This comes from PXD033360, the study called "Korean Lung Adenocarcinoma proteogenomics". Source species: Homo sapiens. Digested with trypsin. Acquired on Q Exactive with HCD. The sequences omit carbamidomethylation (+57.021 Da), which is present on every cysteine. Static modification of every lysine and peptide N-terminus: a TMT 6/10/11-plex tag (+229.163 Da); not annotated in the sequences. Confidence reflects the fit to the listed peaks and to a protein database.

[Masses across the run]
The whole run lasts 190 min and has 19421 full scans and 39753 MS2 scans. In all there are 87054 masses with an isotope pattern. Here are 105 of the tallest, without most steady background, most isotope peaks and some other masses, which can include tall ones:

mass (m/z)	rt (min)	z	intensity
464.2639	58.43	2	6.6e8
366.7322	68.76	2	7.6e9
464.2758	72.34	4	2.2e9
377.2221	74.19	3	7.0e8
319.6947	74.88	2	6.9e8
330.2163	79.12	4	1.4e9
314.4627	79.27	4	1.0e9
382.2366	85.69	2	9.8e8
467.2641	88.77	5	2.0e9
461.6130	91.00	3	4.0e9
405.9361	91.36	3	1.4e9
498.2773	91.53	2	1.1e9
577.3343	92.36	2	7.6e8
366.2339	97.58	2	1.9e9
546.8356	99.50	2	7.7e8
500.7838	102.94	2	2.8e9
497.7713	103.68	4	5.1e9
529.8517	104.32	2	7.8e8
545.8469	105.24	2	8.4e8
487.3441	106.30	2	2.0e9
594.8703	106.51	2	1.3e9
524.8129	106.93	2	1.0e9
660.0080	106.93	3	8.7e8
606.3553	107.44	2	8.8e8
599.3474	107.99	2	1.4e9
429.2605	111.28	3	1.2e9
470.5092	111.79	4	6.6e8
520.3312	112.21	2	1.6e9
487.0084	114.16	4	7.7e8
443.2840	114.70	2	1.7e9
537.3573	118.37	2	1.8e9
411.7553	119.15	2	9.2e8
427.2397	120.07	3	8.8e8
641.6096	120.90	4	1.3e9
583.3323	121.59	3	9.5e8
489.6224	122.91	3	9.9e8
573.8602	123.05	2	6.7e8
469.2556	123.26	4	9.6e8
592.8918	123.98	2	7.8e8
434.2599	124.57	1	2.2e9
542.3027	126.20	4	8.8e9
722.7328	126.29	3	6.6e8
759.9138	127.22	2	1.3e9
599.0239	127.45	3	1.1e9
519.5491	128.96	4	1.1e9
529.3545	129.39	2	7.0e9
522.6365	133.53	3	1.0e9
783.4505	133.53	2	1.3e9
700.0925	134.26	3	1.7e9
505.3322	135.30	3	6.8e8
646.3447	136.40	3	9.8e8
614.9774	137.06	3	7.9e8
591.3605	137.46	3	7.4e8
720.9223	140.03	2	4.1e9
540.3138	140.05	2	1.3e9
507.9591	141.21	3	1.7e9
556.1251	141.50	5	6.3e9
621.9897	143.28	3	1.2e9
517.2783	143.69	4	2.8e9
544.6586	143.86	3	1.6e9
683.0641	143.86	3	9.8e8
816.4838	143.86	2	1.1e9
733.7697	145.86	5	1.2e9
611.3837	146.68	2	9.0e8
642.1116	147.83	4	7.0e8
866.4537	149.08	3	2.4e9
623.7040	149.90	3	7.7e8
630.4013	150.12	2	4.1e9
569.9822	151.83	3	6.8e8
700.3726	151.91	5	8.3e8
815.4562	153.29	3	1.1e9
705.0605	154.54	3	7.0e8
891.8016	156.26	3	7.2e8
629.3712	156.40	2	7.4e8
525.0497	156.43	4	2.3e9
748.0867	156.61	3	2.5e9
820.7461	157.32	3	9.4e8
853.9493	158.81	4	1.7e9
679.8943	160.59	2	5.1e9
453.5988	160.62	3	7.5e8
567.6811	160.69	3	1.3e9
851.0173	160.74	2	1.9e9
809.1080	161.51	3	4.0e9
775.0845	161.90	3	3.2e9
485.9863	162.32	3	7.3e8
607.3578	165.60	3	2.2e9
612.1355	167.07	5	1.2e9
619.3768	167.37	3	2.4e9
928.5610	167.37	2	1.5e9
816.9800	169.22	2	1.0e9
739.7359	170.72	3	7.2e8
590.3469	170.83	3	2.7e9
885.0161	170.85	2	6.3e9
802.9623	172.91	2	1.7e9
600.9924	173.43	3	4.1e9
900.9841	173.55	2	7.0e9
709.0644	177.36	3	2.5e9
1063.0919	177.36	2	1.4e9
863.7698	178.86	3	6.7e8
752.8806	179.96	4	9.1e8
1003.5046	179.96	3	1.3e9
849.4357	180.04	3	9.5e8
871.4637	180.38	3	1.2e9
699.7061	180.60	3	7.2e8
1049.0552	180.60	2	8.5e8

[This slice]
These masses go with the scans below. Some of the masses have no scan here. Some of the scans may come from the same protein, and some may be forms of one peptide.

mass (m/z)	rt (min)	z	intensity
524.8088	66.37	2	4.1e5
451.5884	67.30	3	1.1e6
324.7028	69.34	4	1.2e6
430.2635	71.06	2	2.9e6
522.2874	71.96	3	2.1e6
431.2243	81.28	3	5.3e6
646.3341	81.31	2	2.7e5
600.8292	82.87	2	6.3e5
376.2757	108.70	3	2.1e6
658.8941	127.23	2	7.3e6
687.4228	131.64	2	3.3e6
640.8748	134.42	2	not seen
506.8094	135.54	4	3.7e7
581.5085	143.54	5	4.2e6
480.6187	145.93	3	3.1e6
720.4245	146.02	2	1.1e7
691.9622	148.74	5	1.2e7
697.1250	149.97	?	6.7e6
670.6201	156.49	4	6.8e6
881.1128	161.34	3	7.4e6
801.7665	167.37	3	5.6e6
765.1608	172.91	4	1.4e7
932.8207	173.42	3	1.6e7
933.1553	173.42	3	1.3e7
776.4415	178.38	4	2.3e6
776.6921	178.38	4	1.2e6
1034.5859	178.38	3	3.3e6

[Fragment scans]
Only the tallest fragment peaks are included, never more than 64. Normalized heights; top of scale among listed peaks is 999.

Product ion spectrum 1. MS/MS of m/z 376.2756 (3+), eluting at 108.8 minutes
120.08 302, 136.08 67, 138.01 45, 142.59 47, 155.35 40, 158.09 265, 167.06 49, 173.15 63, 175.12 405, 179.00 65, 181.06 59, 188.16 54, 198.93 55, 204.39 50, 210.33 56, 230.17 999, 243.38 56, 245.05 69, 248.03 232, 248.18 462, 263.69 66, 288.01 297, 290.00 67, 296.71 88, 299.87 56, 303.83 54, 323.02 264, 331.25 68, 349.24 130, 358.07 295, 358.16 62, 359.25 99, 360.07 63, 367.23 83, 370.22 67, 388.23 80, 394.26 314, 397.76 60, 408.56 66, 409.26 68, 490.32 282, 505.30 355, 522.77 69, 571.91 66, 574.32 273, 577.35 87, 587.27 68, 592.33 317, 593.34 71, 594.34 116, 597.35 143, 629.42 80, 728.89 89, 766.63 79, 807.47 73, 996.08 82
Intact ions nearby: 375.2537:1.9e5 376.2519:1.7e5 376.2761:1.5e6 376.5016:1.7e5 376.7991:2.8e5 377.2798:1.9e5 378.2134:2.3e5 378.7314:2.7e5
What each peak is: none made
Top hit: none found

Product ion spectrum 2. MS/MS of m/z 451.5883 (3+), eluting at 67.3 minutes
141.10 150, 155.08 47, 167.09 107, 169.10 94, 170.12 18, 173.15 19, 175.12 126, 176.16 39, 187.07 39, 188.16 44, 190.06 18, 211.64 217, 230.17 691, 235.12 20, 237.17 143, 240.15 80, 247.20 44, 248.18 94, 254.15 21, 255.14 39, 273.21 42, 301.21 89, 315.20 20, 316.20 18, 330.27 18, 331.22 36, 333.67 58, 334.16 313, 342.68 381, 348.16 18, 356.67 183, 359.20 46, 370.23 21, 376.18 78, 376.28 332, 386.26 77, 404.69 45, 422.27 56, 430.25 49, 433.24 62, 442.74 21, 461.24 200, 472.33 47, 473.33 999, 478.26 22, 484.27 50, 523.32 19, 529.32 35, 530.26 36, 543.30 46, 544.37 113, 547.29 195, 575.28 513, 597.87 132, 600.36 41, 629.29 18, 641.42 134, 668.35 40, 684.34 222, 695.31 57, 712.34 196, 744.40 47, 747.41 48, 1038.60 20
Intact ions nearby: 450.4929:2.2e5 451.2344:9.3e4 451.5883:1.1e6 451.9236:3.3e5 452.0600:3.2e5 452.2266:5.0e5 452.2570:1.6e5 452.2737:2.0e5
What each peak is: y_1 +K at 376.28 | y_2 +P at 473.33 | y_2^2+ at 237.17 | y_3 +A at 544.37 | y_4 +P at 641.42 | b_1 +A at 301.21 | b_2 +C at 461.24 | b_3 +N at 575.28 | b_4 +H at 712.34 | b_4^2+ at 356.67 | b_4-NH3 at 695.31 | b_4-NH3^2+ at 348.16 | a_1 at 273.21 | a_2 at 433.24 | a_3 at 547.29 | a_4 at 684.34 | PA-CO internal at 141.10 | PA internal at 169.10 | HP internal at 235.12 | intact tag at 230.17
Top hit: ACNHPAPK
Assignment confidence: 99%

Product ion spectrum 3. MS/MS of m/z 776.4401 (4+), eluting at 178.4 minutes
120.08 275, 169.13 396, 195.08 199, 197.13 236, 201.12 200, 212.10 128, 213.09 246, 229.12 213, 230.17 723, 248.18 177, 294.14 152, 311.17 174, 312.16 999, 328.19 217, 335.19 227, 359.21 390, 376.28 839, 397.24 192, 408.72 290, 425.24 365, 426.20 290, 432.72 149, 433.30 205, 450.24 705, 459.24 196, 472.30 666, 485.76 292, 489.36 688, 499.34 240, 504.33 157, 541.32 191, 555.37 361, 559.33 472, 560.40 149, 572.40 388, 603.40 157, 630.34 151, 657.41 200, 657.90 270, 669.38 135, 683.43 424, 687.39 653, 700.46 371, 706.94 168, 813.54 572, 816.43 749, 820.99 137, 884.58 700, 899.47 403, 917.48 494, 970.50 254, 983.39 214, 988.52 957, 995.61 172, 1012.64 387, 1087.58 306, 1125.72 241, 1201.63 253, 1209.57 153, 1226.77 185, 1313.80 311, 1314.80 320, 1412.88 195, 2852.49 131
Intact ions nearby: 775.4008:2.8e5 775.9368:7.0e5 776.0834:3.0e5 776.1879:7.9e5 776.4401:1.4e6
What each peak is: y_1 +K at 376.28 | y_2 +L at 489.36 | b_1 +E at 359.21 | b_2 +I at 472.30 | b_3 +S at 559.33 | b_4 +Q at 687.39 | b_5 +E at 816.43 | b_6 +T at 917.48 | b_7 +A at 988.52 | b_8 +V at 1087.58 | b_9 +N at 1201.63 | y_3-CH4SO at 572.40 | y_4-CH4SO at 700.46 | y_5-CH4SO at 813.54 | y_6-CH4SO at 884.58 | y_7-CH4SO at 1012.64 | y_8-CH4SO at 1125.72 | y_9-CH4SO at 1226.77 | y_10-CH4SO at 1313.80 | y_11-CH4SO at 1412.88 | b_3-H2O at 541.32 | b_4-H2O at 669.38 | b_6-H2O at 899.47 | b_7-H2O at 970.50 | VNP internal at 311.17 | PVD internal at 312.16 | VDI internal at 328.19 | PVDI internal at 425.24 | NPVD internal at 426.20 | intact tag at 230.17 | y_10-CH4SO iso1 at 1314.80
Top hit: EISQETAVNPVDIVSTLQALQM(ox)LK picked at isotope +1
Assignment confidence: 80%
Could also be: EISQETAVNP(ox)VDIVSTLQALQMLK picked at isotope +1 [5%]
Same sequence; the site is what is uncertain.

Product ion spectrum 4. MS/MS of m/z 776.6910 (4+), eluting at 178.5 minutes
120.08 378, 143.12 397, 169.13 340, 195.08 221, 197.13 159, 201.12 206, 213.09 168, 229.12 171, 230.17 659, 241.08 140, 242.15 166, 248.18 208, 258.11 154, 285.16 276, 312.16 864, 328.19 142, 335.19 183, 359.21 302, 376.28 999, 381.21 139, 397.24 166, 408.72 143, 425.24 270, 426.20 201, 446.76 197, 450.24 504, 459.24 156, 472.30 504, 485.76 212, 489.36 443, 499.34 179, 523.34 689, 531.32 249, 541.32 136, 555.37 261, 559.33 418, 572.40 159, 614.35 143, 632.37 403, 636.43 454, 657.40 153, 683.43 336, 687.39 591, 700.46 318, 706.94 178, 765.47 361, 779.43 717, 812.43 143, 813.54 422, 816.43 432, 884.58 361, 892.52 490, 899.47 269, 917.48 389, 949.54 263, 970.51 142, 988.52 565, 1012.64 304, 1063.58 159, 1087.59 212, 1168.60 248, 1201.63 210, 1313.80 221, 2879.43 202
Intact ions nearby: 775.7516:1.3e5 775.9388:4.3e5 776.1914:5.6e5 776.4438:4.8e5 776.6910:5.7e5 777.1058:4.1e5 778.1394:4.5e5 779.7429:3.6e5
What each peak is: y_1 +K at 376.28 | y_2 +L at 489.36 | b_1 +E at 359.21 | b_2 +I at 472.30 | b_3 +S at 559.33 | b_4 +Q at 687.39 | b_5 +E at 816.43 | b_6 +T at 917.48 | b_7 +A at 988.52 | b_8 +V at 1087.59 | b_9 +N at 1201.63 | y_3-CH4SO at 572.40 | y_4-CH4SO at 700.46 | y_5-CH4SO at 813.54 | y_6-CH4SO at 884.58 | y_7-CH4SO at 1012.64 | y_10-CH4SO at 1313.80 | b_3-H2O at 541.32 | b_6-H2O at 899.47 | b_7-H2O at 970.51 | AVN internal at 285.16 | PVD internal at 312.16 | VDI internal at 328.19 | PVDI internal at 425.24 | NPVD internal at 426.20 | intact tag at 230.17
Top hit: EISQETAVNPVDIVSTLQALQM(ox)LK picked at isotope +2
Assignment confidence: 80%
Could also be: EISQETAVNP(ox)VDIVSTLQALQMLK picked at isotope +2 [5%]
Same sequence; the site is what is uncertain.

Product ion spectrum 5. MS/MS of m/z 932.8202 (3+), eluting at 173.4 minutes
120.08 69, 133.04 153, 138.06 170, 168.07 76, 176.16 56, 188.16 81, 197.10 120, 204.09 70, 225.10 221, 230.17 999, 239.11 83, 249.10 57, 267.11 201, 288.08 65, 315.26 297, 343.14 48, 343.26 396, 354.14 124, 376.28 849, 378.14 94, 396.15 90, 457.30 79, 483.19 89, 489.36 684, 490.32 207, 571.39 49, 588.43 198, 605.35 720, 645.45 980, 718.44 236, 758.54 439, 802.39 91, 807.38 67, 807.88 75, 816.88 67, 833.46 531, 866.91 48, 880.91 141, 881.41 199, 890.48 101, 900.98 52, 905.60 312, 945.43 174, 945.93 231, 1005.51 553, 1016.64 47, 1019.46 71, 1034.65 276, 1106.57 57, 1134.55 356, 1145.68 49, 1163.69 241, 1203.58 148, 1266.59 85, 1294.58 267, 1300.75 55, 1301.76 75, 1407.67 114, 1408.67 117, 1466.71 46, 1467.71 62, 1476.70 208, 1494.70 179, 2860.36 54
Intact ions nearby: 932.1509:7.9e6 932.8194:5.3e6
What each peak is: y_1 +K at 376.28 | y_2 +L at 489.36 | y_3 +V at 588.43 | y_4 +G at 645.45 | y_5 +L at 758.54 | y_6 +F at 905.60 | y_7 +E at 1034.65 | y_8 +E at 1163.69 | y_9 +H at 1300.75 | b_1 +I at 343.26 | b_2 +F at 490.32 | b_3 +D at 605.35 | b_4 +L at 718.44 | b_5 +D at 833.46 | b_6 +G at 890.48 | b_7 +D at 1005.51 | b_8 +E at 1134.55 | b_9 +C at 1294.58 | b_10 +L at 1407.67 | b_11 +S at 1494.70 | b_13^2+ +HE at 880.91 | b_14^2+ +E at 945.43 | y_7-H2O at 1016.64 | y_8-H2O at 1145.68 | b_11-H2O at 1476.70 | b_12-H2O^2+ at 807.38 | a_1 at 315.26 | a_8 at 1106.57 | a_9 at 1266.59 | a_11 at 1466.71 | SH-CO internal at 197.10 | SH internal at 225.10 | HE-CO internal at 239.11 | HE-H2O internal at 249.10 | HE internal at 267.11 | DGD internal at 288.08 | SHE internal at 354.14 | HEE-H2O internal at 378.14 | HEE internal at 396.15 | SHEE internal at 483.19 | immonium F at 120.08 | immonium C(cam) at 133.04 | intact tag at 230.17 | b_12-H2O^2+ iso1 at 807.88 | b_13^2+ iso1 at 881.41 | b_14^2+ iso1 at 945.93 | y_9 iso1 at 1301.76 | b_10 iso1 at 1408.67 | a_11 iso1 at 1467.71
Top hit: IFDLDGDECLSHEEFLGVLK picked at isotope +2
Assignment confidence: 99%

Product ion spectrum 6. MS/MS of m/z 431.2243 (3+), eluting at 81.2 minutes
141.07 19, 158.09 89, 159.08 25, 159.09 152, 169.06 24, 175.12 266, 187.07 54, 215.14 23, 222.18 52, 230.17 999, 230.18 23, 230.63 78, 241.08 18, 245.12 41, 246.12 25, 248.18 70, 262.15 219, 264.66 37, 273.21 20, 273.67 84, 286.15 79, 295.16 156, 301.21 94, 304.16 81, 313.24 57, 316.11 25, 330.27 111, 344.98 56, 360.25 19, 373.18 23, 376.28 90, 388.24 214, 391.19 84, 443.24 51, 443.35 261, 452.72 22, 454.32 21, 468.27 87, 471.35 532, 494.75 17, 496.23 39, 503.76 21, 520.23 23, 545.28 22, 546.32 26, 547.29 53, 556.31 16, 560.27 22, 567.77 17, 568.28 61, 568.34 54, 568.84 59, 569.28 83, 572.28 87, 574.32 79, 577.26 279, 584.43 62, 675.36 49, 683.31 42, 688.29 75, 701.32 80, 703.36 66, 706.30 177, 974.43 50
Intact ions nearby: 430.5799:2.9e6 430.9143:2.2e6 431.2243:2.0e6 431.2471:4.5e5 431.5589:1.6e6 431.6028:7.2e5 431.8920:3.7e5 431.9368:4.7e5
What each peak is: y_1 +R at 175.12 | y_2 +E at 304.16 | y_3^2+ +R at 230.63 | y_4^2+ +E at 295.16 | y_6^2+ +WE at 452.72 | y_7^2+ +S at 496.23 | b_1 +A at 301.21 | b_2 +S at 388.24 | b_3 +W at 574.32 | b_4 +E at 703.36 | b_6^2+ +ER at 494.75 | y_1-NH3 at 158.09 | y_2-H2O at 286.15 | y_3-NH3 at 443.24 | y_4-NH3 at 572.28 | y_5-NH3 at 701.32 | y_7-NH3 at 974.43 | b_3-H2O at 556.31 | a_1 at 273.21 | a_2 at 360.25 | a_3 at 546.32 | a_4 at 675.36 | immonium W at 159.09 | intact tag at 230.17
Top hit: ASWEERER
Assignment confidence: 99%

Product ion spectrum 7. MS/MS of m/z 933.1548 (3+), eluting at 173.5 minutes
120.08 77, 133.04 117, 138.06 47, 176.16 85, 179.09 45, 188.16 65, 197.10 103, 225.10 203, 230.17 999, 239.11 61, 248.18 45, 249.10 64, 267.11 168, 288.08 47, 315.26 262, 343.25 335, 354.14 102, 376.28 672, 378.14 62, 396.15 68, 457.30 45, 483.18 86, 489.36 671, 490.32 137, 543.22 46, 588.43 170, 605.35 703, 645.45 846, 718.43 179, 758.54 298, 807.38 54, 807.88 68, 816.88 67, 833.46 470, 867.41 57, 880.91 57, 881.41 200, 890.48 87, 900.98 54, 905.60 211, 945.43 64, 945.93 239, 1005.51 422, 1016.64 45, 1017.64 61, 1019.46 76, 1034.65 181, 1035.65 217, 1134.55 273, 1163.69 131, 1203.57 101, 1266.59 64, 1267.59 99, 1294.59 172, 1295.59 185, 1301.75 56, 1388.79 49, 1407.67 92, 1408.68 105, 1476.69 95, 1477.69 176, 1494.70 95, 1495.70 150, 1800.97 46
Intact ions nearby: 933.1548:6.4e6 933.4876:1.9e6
What each peak is: y_1 +K at 376.28 | y_2 +L at 489.36 | y_3 +V at 588.43 | y_4 +G at 645.45 | y_5 +L at 758.54 | y_6 +F at 905.60 | y_7 +E at 1034.65 | y_8 +E at 1163.69 | b_1 +I at 343.25 | b_2 +F at 490.32 | b_3 +D at 605.35 | b_4 +L at 718.43 | b_5 +D at 833.46 | b_6 +G at 890.48 | b_7 +D at 1005.51 | b_8 +E at 1134.55 | b_9 +C at 1294.59 | b_10 +L at 1407.67 | b_11 +S at 1494.70 | b_13^2+ +HE at 880.91 | b_14^2+ +E at 945.43 | y_7-H2O at 1016.64 | b_11-H2O at 1476.69 | b_12-H2O^2+ at 807.38 | a_1 at 315.26 | a_9 at 1266.59 | SH-CO internal at 197.10 | SH internal at 225.10 | HE-CO internal at 239.11 | HE-H2O internal at 249.10 | HE internal at 267.11 | DGD internal at 288.08 | SHE internal at 354.14 | HEE-H2O internal at 378.14 | HEE internal at 396.15 | SHEE internal at 483.18 | HEEF internal at 543.22 | immonium F at 120.08 | immonium C(cam) at 133.04 | intact tag at 230.17 | b_12-H2O^2+ iso1 at 807.88 | b_13^2+ iso1 at 881.41 | b_14^2+ iso1 at 945.93 | y_7-H2O iso1 at 1017.64 | y_7 iso1 at 1035.65 | a_9 iso1 at 1267.59 | b_9 iso1 at 1295.59 | b_10 iso1 at 1408.68 | b_11-H2O iso1 at 1477.69 | b_11 iso1 at 1495.70
Top hit: IFDLDGDECLSHEEFLGVLK picked at isotope +3
Assignment confidence: 99%

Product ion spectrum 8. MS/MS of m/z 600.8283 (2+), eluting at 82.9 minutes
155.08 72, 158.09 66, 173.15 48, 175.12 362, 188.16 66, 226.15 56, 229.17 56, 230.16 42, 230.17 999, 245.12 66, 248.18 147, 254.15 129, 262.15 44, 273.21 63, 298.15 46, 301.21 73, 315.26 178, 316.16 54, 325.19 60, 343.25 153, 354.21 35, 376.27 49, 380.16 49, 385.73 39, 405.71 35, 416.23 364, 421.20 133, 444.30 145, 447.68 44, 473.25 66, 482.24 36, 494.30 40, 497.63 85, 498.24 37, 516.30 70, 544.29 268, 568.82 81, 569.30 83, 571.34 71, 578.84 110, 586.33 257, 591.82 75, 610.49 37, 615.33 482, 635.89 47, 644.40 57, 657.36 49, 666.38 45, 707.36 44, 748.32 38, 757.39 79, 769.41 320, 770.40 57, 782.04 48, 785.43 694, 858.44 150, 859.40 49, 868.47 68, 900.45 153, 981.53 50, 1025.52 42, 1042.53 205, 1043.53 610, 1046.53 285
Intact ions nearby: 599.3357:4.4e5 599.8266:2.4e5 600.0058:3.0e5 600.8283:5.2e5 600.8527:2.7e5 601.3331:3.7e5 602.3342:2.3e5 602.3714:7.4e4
What each peak is: y_1 +R at 175.12 | y_2 +S at 262.15 | y_6 at 586.33 | y_7 +A at 657.36 | y_9 +GA at 785.43 | y_10 +D at 900.45 | b_1 +A at 301.21 | b_2 +D at 416.23 | b_3 +G at 473.25 | b_4 +A at 544.29 | b_5 +A at 615.33 | b_7 +PG at 769.41 | b_8 +V at 868.47 | y_1-NH3 at 158.09 | y_2-NH3 at 245.12 | y_3-NH3 at 316.16 | y_6-NH3 at 569.30 | a_1 at 273.21 | a_4 at 516.30 | precursor-H2O^2+ at 591.82 | PG internal at 155.08 | PGV internal at 254.15 | APGV internal at 325.19 | intact tag at 230.17
Top hit: ADGAAPGVASR
Assignment confidence: 99%

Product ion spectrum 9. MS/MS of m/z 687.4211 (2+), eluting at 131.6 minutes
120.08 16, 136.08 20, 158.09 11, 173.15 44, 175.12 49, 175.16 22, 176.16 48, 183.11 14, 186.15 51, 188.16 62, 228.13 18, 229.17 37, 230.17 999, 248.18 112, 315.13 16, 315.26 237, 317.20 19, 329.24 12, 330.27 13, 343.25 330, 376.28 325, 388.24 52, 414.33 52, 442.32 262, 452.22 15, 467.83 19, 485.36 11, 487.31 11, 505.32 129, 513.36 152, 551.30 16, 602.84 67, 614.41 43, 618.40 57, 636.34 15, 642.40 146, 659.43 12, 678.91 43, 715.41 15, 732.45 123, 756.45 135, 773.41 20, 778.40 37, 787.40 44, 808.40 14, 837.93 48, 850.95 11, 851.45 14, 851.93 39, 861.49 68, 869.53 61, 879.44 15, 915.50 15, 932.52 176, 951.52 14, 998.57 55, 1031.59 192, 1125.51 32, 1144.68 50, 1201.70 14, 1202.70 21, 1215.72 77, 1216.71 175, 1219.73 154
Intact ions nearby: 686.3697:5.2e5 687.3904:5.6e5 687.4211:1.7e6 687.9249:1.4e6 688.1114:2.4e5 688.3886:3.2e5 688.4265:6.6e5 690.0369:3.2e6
What each peak is: y_1 +K at 376.28 | y_2 +E at 505.32 | y_3 +L at 618.40 | y_4 +N at 732.45 | y_5 +E at 861.49 | y_6 +A at 932.52 | y_7 +V at 1031.59 | b_1 +I at 343.25 | b_2 +V at 442.32 | b_3 +A at 513.36 | b_4 +E at 642.40 | b_5 +N at 756.45 | b_6 +L at 869.53 | b_7 +E at 998.57 | y_2-H2O at 487.31 | y_4-NH3 at 715.41 | y_6-NH3 at 915.50 | a_1 at 315.26 | a_2 at 414.33 | a_3 at 485.36 | a_4 at 614.41 | precursor-NH3^2+ at 678.91 | NL internal at 228.13 | AEN internal at 315.13 | intact tag at 230.17
Top hit: IVAENLEK
Assignment confidence: 99%
Another precursor seems to contribute: SAYQEAMDISKK, charge 3, m/z 686.72; its peaks: b_2 at 388.24 | b_3 at 551.30 | b_5 at 808.40 | b_6 at 879.44 | b_8 at 1125.51

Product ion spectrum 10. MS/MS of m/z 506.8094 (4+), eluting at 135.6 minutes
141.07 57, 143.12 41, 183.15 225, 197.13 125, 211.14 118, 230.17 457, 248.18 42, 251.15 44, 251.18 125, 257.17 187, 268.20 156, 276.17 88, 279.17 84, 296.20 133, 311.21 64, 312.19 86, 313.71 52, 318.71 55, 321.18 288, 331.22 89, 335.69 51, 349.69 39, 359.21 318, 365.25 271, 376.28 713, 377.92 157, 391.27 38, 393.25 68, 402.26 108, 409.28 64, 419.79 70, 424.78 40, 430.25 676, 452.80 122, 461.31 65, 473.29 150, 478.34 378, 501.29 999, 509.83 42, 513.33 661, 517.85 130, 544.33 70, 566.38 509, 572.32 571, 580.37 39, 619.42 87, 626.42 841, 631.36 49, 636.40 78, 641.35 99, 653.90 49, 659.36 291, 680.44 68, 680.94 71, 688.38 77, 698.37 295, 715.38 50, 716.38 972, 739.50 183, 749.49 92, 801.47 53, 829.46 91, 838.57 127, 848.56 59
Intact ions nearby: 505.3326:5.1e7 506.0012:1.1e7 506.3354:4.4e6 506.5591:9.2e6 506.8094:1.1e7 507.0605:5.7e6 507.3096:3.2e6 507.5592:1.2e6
What each peak is: y_1 +K at 376.28 | y_2 +H at 513.33 | y_2^2+ at 257.17 | y_3 +I at 626.42 | y_3^2+ at 313.71 | y_4 +I at 739.50 | y_5 +V at 838.57 | y_5^2+ at 419.79 | b_1 +E at 359.21 | b_2 +A at 430.25 | b_3 +A at 501.29 | b_4 +A at 572.32 | b_5 +S at 659.36 | b_6 +G at 716.38 | b_7 +L at 829.46 | b_5-H2O at 641.35 | b_6-H2O at 698.37 | a_1 at 331.22 | a_2 at 402.26 | a_3 at 473.29 | a_4 at 544.33 | a_5 at 631.36 | a_6 at 688.38 | a_7 at 801.47 | LP-CO internal at 183.15 | LP internal at 211.14 | IH internal at 251.15 | intact tag at 230.17
Top hit: EAAASGLPLM(ox)VIIHK
Assignment confidence: 80%
Could also be: EAAASGLP(ox)LMVIIHK [10%]
Same sequence; the site is what is uncertain.

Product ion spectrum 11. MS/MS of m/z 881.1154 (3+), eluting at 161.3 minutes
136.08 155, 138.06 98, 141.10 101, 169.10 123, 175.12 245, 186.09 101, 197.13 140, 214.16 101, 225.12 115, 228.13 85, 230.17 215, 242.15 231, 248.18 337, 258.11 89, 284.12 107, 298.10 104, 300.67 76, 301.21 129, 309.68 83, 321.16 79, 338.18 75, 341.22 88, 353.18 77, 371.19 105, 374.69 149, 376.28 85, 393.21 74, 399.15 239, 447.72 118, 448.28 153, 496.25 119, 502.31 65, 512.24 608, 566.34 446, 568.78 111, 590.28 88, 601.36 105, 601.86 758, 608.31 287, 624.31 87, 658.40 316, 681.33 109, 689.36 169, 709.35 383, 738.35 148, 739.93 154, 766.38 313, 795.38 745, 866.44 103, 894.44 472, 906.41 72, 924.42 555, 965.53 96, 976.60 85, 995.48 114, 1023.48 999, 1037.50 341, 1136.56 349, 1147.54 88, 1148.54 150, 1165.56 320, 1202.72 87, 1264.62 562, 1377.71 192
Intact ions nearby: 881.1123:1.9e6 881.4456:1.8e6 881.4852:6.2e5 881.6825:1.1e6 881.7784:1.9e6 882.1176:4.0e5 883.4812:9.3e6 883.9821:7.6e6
What each peak is: y_1 +R at 175.12 | y_2 +Y at 338.18 | y_4 +GT at 496.25 | y_6 +GA at 624.31 | y_7 +G at 681.33 | y_8 +G at 738.35 | y_9 +G at 795.38 | y_10 +E at 924.42 | y_11 +L at 1037.50 | y_12 +Q at 1165.56 | y_14^2+ +LV at 689.36 | b_1 +A at 301.21 | b_2 +F at 448.28 | b_3 +C at 608.31 | b_4 +T at 709.35 | b_5 +G at 766.38 | b_6 +Q at 894.44 | b_7 +E at 1023.48 | b_8 +L at 1136.56 | b_9 +Q at 1264.62 | b_10 +L at 1377.71 | y_2-NH3 at 321.16 | y_10-H2O at 906.41 | y_12-H2O at 1147.54 | y_12-NH3 at 1148.54 | a_6 at 866.44 | a_7 at 995.48 | GQ internal at 186.09 | LQ-CO internal at 214.16 | VQ internal at 228.13 | LQ internal at 242.15 | QE internal at 258.11 | QLV internal at 341.22 | QEL-H2O internal at 353.18 | QEL internal at 371.19 | immonium Y at 136.08 | intact tag at 230.17
Top hit: AFCTGQELQLVQLEGGGGAGTYR
Assignment confidence: 99%

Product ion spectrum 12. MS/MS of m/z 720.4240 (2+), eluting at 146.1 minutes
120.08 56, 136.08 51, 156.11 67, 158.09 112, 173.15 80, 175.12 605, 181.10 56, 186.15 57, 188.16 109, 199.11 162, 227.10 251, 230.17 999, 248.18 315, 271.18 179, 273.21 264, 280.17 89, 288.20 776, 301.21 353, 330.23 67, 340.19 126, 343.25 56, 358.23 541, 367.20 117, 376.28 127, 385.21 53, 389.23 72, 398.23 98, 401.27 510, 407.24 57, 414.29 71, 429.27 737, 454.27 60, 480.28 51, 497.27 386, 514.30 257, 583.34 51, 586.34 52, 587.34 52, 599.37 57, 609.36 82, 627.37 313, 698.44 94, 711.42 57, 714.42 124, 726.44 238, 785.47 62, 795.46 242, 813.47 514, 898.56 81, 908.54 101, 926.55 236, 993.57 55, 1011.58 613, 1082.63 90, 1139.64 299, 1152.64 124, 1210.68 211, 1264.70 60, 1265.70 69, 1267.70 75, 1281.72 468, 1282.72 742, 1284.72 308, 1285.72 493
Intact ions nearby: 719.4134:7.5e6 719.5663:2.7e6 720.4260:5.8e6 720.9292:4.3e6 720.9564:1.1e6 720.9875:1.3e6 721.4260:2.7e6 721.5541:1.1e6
What each peak is: y_1 +R at 175.12 | y_2 +L at 288.20 | y_4 +PE at 514.30 | y_6 +SL at 714.42 | y_9 +PTV at 1011.58 | y_10 +A at 1082.63 | y_11 +G at 1139.64 | b_1 +A at 301.21 | b_2 +G at 358.23 | b_3 +A at 429.27 | b_5 +PT at 627.37 | b_6 +V at 726.44 | b_7 +S at 813.47 | b_8 +L at 926.55 | b_10 +PE at 1152.64 | y_1-NH3 at 158.09 | y_2-NH3 at 271.18 | y_4-NH3 at 497.27 | y_9-H2O at 993.57 | b_5-H2O at 609.36 | b_7-H2O at 795.46 | b_8-H2O at 908.54 | a_1 at 273.21 | a_2 at 330.23 | a_3 at 401.27 | a_5 at 599.37 | a_6 at 698.44 | a_7 at 785.47 | a_8 at 898.56 | precursor-H2O^2+ at 711.42 | PT-H2O internal at 181.10 | PT internal at 199.11 | PE internal at 227.10 | LPE internal at 340.19 | PTVS internal at 385.21 | intact tag at 230.17
Top hit: AGAPTVSLPELR
Assignment confidence: 99%

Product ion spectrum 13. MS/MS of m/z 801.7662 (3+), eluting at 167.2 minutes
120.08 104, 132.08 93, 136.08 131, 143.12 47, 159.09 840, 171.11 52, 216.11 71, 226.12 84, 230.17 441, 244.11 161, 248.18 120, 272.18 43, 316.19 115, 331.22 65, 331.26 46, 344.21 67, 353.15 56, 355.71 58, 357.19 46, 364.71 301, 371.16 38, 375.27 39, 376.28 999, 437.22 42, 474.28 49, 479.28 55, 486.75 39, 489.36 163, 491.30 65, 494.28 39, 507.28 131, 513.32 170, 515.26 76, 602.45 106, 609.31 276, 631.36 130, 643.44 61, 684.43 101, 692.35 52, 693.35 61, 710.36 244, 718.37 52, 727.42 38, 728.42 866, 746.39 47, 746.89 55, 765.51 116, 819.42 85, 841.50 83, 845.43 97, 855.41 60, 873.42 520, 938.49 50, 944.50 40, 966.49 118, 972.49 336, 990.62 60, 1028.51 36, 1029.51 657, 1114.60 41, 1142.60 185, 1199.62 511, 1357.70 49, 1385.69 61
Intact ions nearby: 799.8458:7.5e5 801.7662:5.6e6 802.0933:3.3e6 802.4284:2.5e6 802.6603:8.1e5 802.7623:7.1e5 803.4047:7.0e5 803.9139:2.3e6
What each peak is: y_1 +K at 376.28 | y_2 +D at 491.30 | b_1 +T at 331.22 | b_2 +Y at 494.28 | b_3 +D at 609.31 | b_4 +T at 710.36 | b_5 +Y at 873.42 | b_6 +V at 972.49 | b_7 +G at 1029.51 | b_8 +I at 1142.60 | b_9 +G at 1199.62 | b_10 +W at 1385.69 | y_2-NH3 at 474.28 | y_4-CH4SO at 631.36 | y_5-CH4SO at 728.42 | y_6-CH4SO at 841.50 | b_4-H2O at 692.35 | b_5-H2O at 855.41 | a_5 at 845.43 | a_6 at 944.50 | a_8 at 1114.60 | a_10 at 1357.70 | GI-CO internal at 143.12 | GI internal at 171.11 | GW-CO internal at 216.11 | GW internal at 244.11 | IGW internal at 357.19 | immonium Y at 136.08 | immonium W at 159.09 | intact tag at 230.17
Top hit: TYDTYVGIGWLIPGM(ox)DK
Assignment confidence: 90%

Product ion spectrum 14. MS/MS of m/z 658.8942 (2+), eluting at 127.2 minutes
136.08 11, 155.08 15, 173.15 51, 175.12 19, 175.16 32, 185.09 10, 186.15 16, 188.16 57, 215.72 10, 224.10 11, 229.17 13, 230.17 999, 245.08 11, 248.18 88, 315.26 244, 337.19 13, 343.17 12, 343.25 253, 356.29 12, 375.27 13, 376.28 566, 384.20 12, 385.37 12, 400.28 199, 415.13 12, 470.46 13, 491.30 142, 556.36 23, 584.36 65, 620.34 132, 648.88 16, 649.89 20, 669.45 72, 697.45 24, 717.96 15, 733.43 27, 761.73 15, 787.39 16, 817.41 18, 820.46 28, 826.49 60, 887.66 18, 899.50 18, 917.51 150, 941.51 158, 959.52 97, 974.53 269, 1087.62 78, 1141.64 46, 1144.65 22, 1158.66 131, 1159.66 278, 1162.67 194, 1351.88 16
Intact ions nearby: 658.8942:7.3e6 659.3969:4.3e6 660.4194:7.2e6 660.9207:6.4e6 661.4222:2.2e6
What each peak is: y_1 +K at 376.28 | y_2 +D at 491.30 | y_3 +E at 620.34 | y_4 +I at 733.43 | y_5 +S at 820.46 | y_6 +P at 917.51 | y_7 +G at 974.53 | b_1 +L at 343.25 | b_2 +G at 400.28 | b_4 +PS at 584.36 | b_5 +I at 697.45 | b_6 +E at 826.49 | b_7 +D at 941.51 | y_6-H2O at 899.50 | a_1 at 315.26 | a_4 at 556.36 | a_5 at 669.45 | precursor-H2O^2+ at 649.89 | GP internal at 155.08 | PS internal at 185.09 | ED internal at 245.08 | intact tag at 230.17
Top hit: LGPSIEDK
Assignment confidence: 99%

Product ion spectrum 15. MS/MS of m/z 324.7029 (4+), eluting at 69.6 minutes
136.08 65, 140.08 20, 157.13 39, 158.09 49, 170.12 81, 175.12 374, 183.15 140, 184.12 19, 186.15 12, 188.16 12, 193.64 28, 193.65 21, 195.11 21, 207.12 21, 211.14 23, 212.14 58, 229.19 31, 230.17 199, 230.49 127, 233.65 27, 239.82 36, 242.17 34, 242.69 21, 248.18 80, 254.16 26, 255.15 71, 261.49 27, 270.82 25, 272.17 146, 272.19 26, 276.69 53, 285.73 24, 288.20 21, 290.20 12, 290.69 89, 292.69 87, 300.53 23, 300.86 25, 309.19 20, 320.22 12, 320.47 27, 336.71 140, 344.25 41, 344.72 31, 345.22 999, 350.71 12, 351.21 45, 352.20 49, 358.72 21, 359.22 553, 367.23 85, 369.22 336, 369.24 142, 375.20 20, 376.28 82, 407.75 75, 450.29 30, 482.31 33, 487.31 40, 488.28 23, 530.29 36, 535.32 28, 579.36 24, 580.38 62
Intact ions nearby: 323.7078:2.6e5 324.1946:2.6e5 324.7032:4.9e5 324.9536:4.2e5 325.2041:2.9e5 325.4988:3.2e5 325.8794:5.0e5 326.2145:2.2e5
What each peak is: y_1 +R at 175.12 | y_2 +P at 272.17 | y_3 +P at 369.22 | y_4 +L at 482.31 | y_5 +P at 579.36 | b_1^2+ +R at 193.64 | b_2^2+ +P at 242.17 | b_3 +P at 580.38 | b_3^2+ at 290.69 | b_4^2+ +H at 359.22 | b_4^3+ at 239.82 | b_5^2+ +P at 407.75 | y_1-NH3 at 158.09 | y_2-H2O at 254.16 | y_2-NH3 at 255.15 | y_3-H2O at 351.21 | y_3-NH3 at 352.20 | b_2-NH3^2+ at 233.65 | b_4-NH3^2+ at 350.71 | intact tag at 230.17
Top hit: RPPHPLPPR
Assignment confidence: 99%

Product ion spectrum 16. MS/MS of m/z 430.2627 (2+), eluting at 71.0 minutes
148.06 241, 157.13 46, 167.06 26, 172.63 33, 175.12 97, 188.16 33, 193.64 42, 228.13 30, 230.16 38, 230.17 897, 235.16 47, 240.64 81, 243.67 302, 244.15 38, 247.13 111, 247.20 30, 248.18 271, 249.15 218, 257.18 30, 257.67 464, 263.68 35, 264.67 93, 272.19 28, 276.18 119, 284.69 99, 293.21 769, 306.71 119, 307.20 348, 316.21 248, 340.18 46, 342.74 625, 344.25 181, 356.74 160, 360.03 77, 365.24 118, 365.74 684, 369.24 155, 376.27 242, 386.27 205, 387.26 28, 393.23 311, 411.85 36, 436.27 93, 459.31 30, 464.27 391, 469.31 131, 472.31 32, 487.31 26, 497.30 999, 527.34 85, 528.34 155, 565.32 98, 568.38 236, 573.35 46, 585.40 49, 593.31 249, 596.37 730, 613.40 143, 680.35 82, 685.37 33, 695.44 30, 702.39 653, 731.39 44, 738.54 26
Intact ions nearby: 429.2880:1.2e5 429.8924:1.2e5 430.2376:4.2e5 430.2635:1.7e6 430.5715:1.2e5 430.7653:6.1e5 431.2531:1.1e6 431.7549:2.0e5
What each peak is: none made
Top hit: unknown

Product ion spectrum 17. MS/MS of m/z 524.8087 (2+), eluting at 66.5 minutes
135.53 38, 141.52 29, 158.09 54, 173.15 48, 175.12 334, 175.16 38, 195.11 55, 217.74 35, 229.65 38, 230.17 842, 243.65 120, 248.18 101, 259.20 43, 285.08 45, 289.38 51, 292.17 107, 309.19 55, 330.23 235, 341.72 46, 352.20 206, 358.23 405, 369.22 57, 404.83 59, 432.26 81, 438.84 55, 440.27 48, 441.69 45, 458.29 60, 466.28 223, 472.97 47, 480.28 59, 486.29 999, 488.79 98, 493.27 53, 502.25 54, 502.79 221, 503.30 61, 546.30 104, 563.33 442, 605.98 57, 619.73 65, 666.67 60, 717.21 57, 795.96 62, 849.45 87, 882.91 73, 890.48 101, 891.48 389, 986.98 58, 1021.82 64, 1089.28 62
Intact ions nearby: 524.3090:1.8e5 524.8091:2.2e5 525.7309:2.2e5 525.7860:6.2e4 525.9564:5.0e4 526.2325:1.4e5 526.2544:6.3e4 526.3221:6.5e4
What each peak is: y_1 +R at 175.12 | y_3 +PP at 369.22 | y_4 +P at 466.28 | y_5 +P at 563.33 | b_1 +Q at 358.23 | b_2 +Q at 486.29 | y_1-NH3 at 158.09 | y_3-NH3 at 352.20 | y_5-NH3 at 546.30 | a_1 at 330.23 | a_2 at 458.29 | PP internal at 195.11 | intact tag at 230.17
Top hit: QQPPPPR
Assignment confidence: 95%

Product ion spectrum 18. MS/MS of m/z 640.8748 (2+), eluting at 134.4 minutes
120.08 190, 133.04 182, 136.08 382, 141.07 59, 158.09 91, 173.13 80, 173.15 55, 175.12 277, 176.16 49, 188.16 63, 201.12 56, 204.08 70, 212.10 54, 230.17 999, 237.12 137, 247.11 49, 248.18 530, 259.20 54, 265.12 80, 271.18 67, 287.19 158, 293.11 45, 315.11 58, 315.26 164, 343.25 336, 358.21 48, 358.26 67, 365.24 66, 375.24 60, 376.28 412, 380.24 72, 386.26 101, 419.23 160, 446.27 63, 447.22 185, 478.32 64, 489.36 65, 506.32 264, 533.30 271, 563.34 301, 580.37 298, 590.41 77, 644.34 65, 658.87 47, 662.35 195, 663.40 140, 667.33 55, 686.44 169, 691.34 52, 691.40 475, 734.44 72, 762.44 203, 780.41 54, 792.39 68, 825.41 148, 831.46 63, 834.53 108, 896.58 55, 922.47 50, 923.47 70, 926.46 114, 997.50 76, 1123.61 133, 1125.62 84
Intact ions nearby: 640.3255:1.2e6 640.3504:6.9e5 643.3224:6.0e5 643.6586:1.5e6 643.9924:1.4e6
What each peak is: y_1 +K at 376.28 | y_2 +I at 489.36 | y_3 +T at 590.41 | y_5 +PF at 834.53 | b_1 +G at 287.19 | b_2 +C at 447.22 | b_4 +PF at 691.34 | b_5 +T at 792.39 | y_1-H2O at 358.26 | a_1 at 259.20 | a_2 at 419.23 | immonium F at 120.08 | immonium C(cam) at 133.04 | intact tag at 230.17
Top hit: GCPFTIK
Assignment confidence: 95%

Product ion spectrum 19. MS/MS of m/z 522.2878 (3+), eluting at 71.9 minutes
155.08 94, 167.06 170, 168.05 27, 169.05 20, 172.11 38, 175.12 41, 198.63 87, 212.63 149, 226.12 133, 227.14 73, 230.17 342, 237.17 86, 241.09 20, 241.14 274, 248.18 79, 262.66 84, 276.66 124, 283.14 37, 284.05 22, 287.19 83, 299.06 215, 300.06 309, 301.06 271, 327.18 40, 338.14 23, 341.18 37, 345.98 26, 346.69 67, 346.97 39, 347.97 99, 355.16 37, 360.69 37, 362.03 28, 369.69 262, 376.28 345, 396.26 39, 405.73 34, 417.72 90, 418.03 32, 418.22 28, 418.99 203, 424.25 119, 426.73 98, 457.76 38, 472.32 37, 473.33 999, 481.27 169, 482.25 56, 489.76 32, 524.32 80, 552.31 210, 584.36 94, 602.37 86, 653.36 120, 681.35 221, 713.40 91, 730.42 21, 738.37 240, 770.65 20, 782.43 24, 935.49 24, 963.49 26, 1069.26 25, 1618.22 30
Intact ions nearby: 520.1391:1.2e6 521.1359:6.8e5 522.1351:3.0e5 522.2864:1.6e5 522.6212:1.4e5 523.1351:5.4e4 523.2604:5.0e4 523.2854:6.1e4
What each peak is: y_1 +K at 376.28 | y_2 +P at 473.33 | y_2^2+ at 237.17 | y_3 +E at 602.37 | y_4 +Q at 730.42 | b_1 +G at 287.19 | b_2 +H at 424.25 | b_2^2+ at 212.63 | b_3 +G at 481.27 | b_3^2+ at 241.14 | b_4 +A at 552.31 | b_4^2+ at 276.66 | b_5 +E at 681.35 | b_5^2+ at 341.18 | b_6 +G at 738.37 | b_6^2+ at 369.69 | b_7^2+ +P at 418.22 | b_8 +Q at 963.49 | b_8^2+ at 482.25 | y_3-H2O at 584.36 | y_4-NH3 at 713.40 | y_5-NH3^2+ at 405.73 | b_6-H2O^2+ at 360.69 | a_2 at 396.26 | a_4 at 524.32 | a_5 at 653.36 | a_8 at 935.49 | GP internal at 155.08 | PQ internal at 226.12 | GPQ internal at 283.14 | PQE internal at 355.16 | intact tag at 230.17
Top hit: GHGAEGPQEPK
Assignment confidence: 99%

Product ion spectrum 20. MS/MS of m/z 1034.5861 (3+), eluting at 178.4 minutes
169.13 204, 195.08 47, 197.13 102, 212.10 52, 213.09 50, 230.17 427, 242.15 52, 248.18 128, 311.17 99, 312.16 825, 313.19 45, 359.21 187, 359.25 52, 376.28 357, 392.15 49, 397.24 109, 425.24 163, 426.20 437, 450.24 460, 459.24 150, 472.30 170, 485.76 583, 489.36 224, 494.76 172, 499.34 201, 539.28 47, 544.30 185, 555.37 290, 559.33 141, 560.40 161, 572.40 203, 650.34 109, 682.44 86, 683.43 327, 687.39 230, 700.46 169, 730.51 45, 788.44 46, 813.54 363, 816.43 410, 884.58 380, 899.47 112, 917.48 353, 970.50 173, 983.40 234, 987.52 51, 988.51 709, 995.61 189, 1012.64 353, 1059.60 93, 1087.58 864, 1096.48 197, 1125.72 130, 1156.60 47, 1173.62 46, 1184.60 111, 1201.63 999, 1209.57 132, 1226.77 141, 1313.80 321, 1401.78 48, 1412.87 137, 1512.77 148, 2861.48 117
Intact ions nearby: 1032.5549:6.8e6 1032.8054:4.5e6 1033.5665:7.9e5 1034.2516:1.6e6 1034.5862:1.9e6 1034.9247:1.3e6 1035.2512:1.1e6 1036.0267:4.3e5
What each peak is: y_1 +K at 376.28 | y_2 +L at 489.36 | b_1 +E at 359.21 | b_2 +I at 472.30 | b_3 +S at 559.33 | b_4 +Q at 687.39 | b_5 +E at 816.43 | b_6 +T at 917.48 | b_7 +A at 988.51 | b_8 +V at 1087.58 | b_9 +N at 1201.63 | b_12 +PVD at 1512.77 | y_1-NH3 at 359.25 | y_3-CH4SO at 572.40 | y_4-CH4SO at 700.46 | y_5-CH4SO at 813.54 | y_6-CH4SO at 884.58 | y_7-CH4SO at 1012.64 | y_7-NH3 at 1059.60 | y_8-CH4SO at 1125.72 | y_9-CH4SO at 1226.77 | y_10-CH4SO at 1313.80 | y_11-CH4SO at 1412.87 | b_6-H2O at 899.47 | b_7-H2O at 970.50 | b_9-NH3 at 1184.60 | a_5 at 788.44 | VNP internal at 311.17 | PVD internal at 312.16 | LQA internal at 313.19 | PVDI internal at 425.24 | NPVD internal at 426.20 | intact tag at 230.17
Top hit: EISQETAVNPVDIVSTLQALQM(ox)LK
Assignment confidence: 90%

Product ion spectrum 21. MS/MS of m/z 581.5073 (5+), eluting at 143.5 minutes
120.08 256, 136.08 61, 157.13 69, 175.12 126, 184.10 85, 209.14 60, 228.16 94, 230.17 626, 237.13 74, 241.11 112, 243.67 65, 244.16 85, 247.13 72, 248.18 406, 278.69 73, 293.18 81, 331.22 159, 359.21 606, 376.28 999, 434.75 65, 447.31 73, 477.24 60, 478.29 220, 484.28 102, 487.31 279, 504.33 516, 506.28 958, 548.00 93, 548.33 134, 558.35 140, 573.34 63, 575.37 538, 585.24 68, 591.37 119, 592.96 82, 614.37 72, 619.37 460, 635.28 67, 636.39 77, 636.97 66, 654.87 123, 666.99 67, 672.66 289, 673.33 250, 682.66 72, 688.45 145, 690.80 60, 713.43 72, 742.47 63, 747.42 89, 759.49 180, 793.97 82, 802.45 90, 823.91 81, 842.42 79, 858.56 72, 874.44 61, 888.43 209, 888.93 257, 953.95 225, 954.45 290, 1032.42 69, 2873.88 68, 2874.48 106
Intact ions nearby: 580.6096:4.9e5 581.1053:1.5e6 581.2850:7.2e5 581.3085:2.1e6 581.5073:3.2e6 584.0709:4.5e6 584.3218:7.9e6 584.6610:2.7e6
What each peak is: y_1 +K at 376.28 | y_2 +Q at 504.33 | y_3 +A at 575.37 | y_4 +L at 688.45 | y_5 +A at 759.49 | y_6 +V at 858.56 | b_1 +E at 359.21 | b_2 +F at 506.28 | b_3 +L at 619.37 | b_4 +Q at 747.42 | b_11^2+ at 823.91 | b_12^2+ +E at 888.43 | b_13^2+ +M at 953.95 | y_2-NH3 at 487.31 | y_2-NH3^2+ at 244.16 | y_3-NH3 at 558.35 | y_5-NH3 at 742.47 | a_1 at 331.22 | a_2 at 478.29 | a_3 at 591.37 | HV-CO internal at 209.14 | HV internal at 237.13 | immonium F at 120.08 | intact tag at 230.17 | b_12^2+ iso1 at 888.93 | b_13^2+ iso1 at 954.45
Top hit: EFLQQTDDRFHEMHVALAQK picked at isotope +2
Assignment confidence: 99%

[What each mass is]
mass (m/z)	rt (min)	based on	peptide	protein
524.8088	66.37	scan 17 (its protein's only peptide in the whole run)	QQPPPPR	WASL (or a close relative) (rests on one peptide)
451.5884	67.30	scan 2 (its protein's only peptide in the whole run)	ACNHPAPK	CFP (rests on one peptide)
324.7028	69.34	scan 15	RPPHPLPPR	TPR
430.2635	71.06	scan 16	unlabelled	-
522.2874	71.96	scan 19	GHGAEGPQEPK	EHBP1L1
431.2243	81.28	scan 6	ASWEERER	TPR
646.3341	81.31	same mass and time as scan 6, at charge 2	ASWEERER	TPR
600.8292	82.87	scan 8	ADGAAPGVASR	EHBP1L1
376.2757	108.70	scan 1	unlabelled	-
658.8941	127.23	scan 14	LGPSIEDK	EHBP1L1
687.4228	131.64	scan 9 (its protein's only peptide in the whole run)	IVAENLEK	BECN1 (rests on one peptide)
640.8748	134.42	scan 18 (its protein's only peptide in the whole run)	GCPFTIK	TRAF7 (rests on one peptide)
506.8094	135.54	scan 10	EAAASGLPLM(ox)VIIHK (site uncertain)	TXNDC12
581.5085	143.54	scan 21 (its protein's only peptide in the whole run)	EFLQQTDDRFHEMHVALAQK picked at isotope +2	TRAF7 (rests on one peptide)
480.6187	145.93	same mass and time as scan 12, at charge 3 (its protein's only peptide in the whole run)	AGAPTVSLPELR	TSTD1 (rests on one peptide)
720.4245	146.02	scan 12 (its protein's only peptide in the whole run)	AGAPTVSLPELR	TSTD1 (rests on one peptide)
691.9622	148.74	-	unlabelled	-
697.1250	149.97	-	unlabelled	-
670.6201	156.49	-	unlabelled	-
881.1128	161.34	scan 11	AFCTGQELQLVQLEGGGGAGTYR	EHBP1L1
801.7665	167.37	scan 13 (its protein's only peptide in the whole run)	TYDTYVGIGWLIPGM(ox)DK	FKBP9 (rests on one peptide)
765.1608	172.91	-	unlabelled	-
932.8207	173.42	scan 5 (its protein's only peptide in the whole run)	IFDLDGDECLSHEEFLGVLK picked at isotope +2	MICU2 (rests on one peptide)
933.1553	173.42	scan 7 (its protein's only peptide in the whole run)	IFDLDGDECLSHEEFLGVLK picked at isotope +3	MICU2 (rests on one peptide)
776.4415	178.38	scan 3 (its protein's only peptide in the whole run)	EISQETAVNPVDIVSTLQALQM(ox)LK picked at isotope +1 (site uncertain)	KAT7 (rests on one peptide)
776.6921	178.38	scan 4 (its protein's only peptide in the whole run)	EISQETAVNPVDIVSTLQALQM(ox)LK picked at isotope +2 (site uncertain)	KAT7 (rests on one peptide)
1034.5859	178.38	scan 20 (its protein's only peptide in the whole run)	EISQETAVNPVDIVSTLQALQM(ox)LK	KAT7 (rests on one peptide)

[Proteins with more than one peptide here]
- Scans 6 and 15: 2 peptides of Nucleoprotein TPR (TPR, P12270). These scans cover residues 1129-1136 and 2076-2084 of its 2363 residues.
- Scans 8, 11, 14 and 19: 4 peptides of EH domain-binding protein 1-like protein 1 (EHBP1L1, Q8N3D4). These scans cover residues 358-365, 1139-1161, 1184-1194 and 1200-1210 of its 1523 residues.
- Scans 18 and 21: 2 peptides of E3 ubiquitin-protein ligase TRAF7 (TRAF7, Q6Q0C0). These scans cover residues 209-215 and 289-308 of its 670 residues.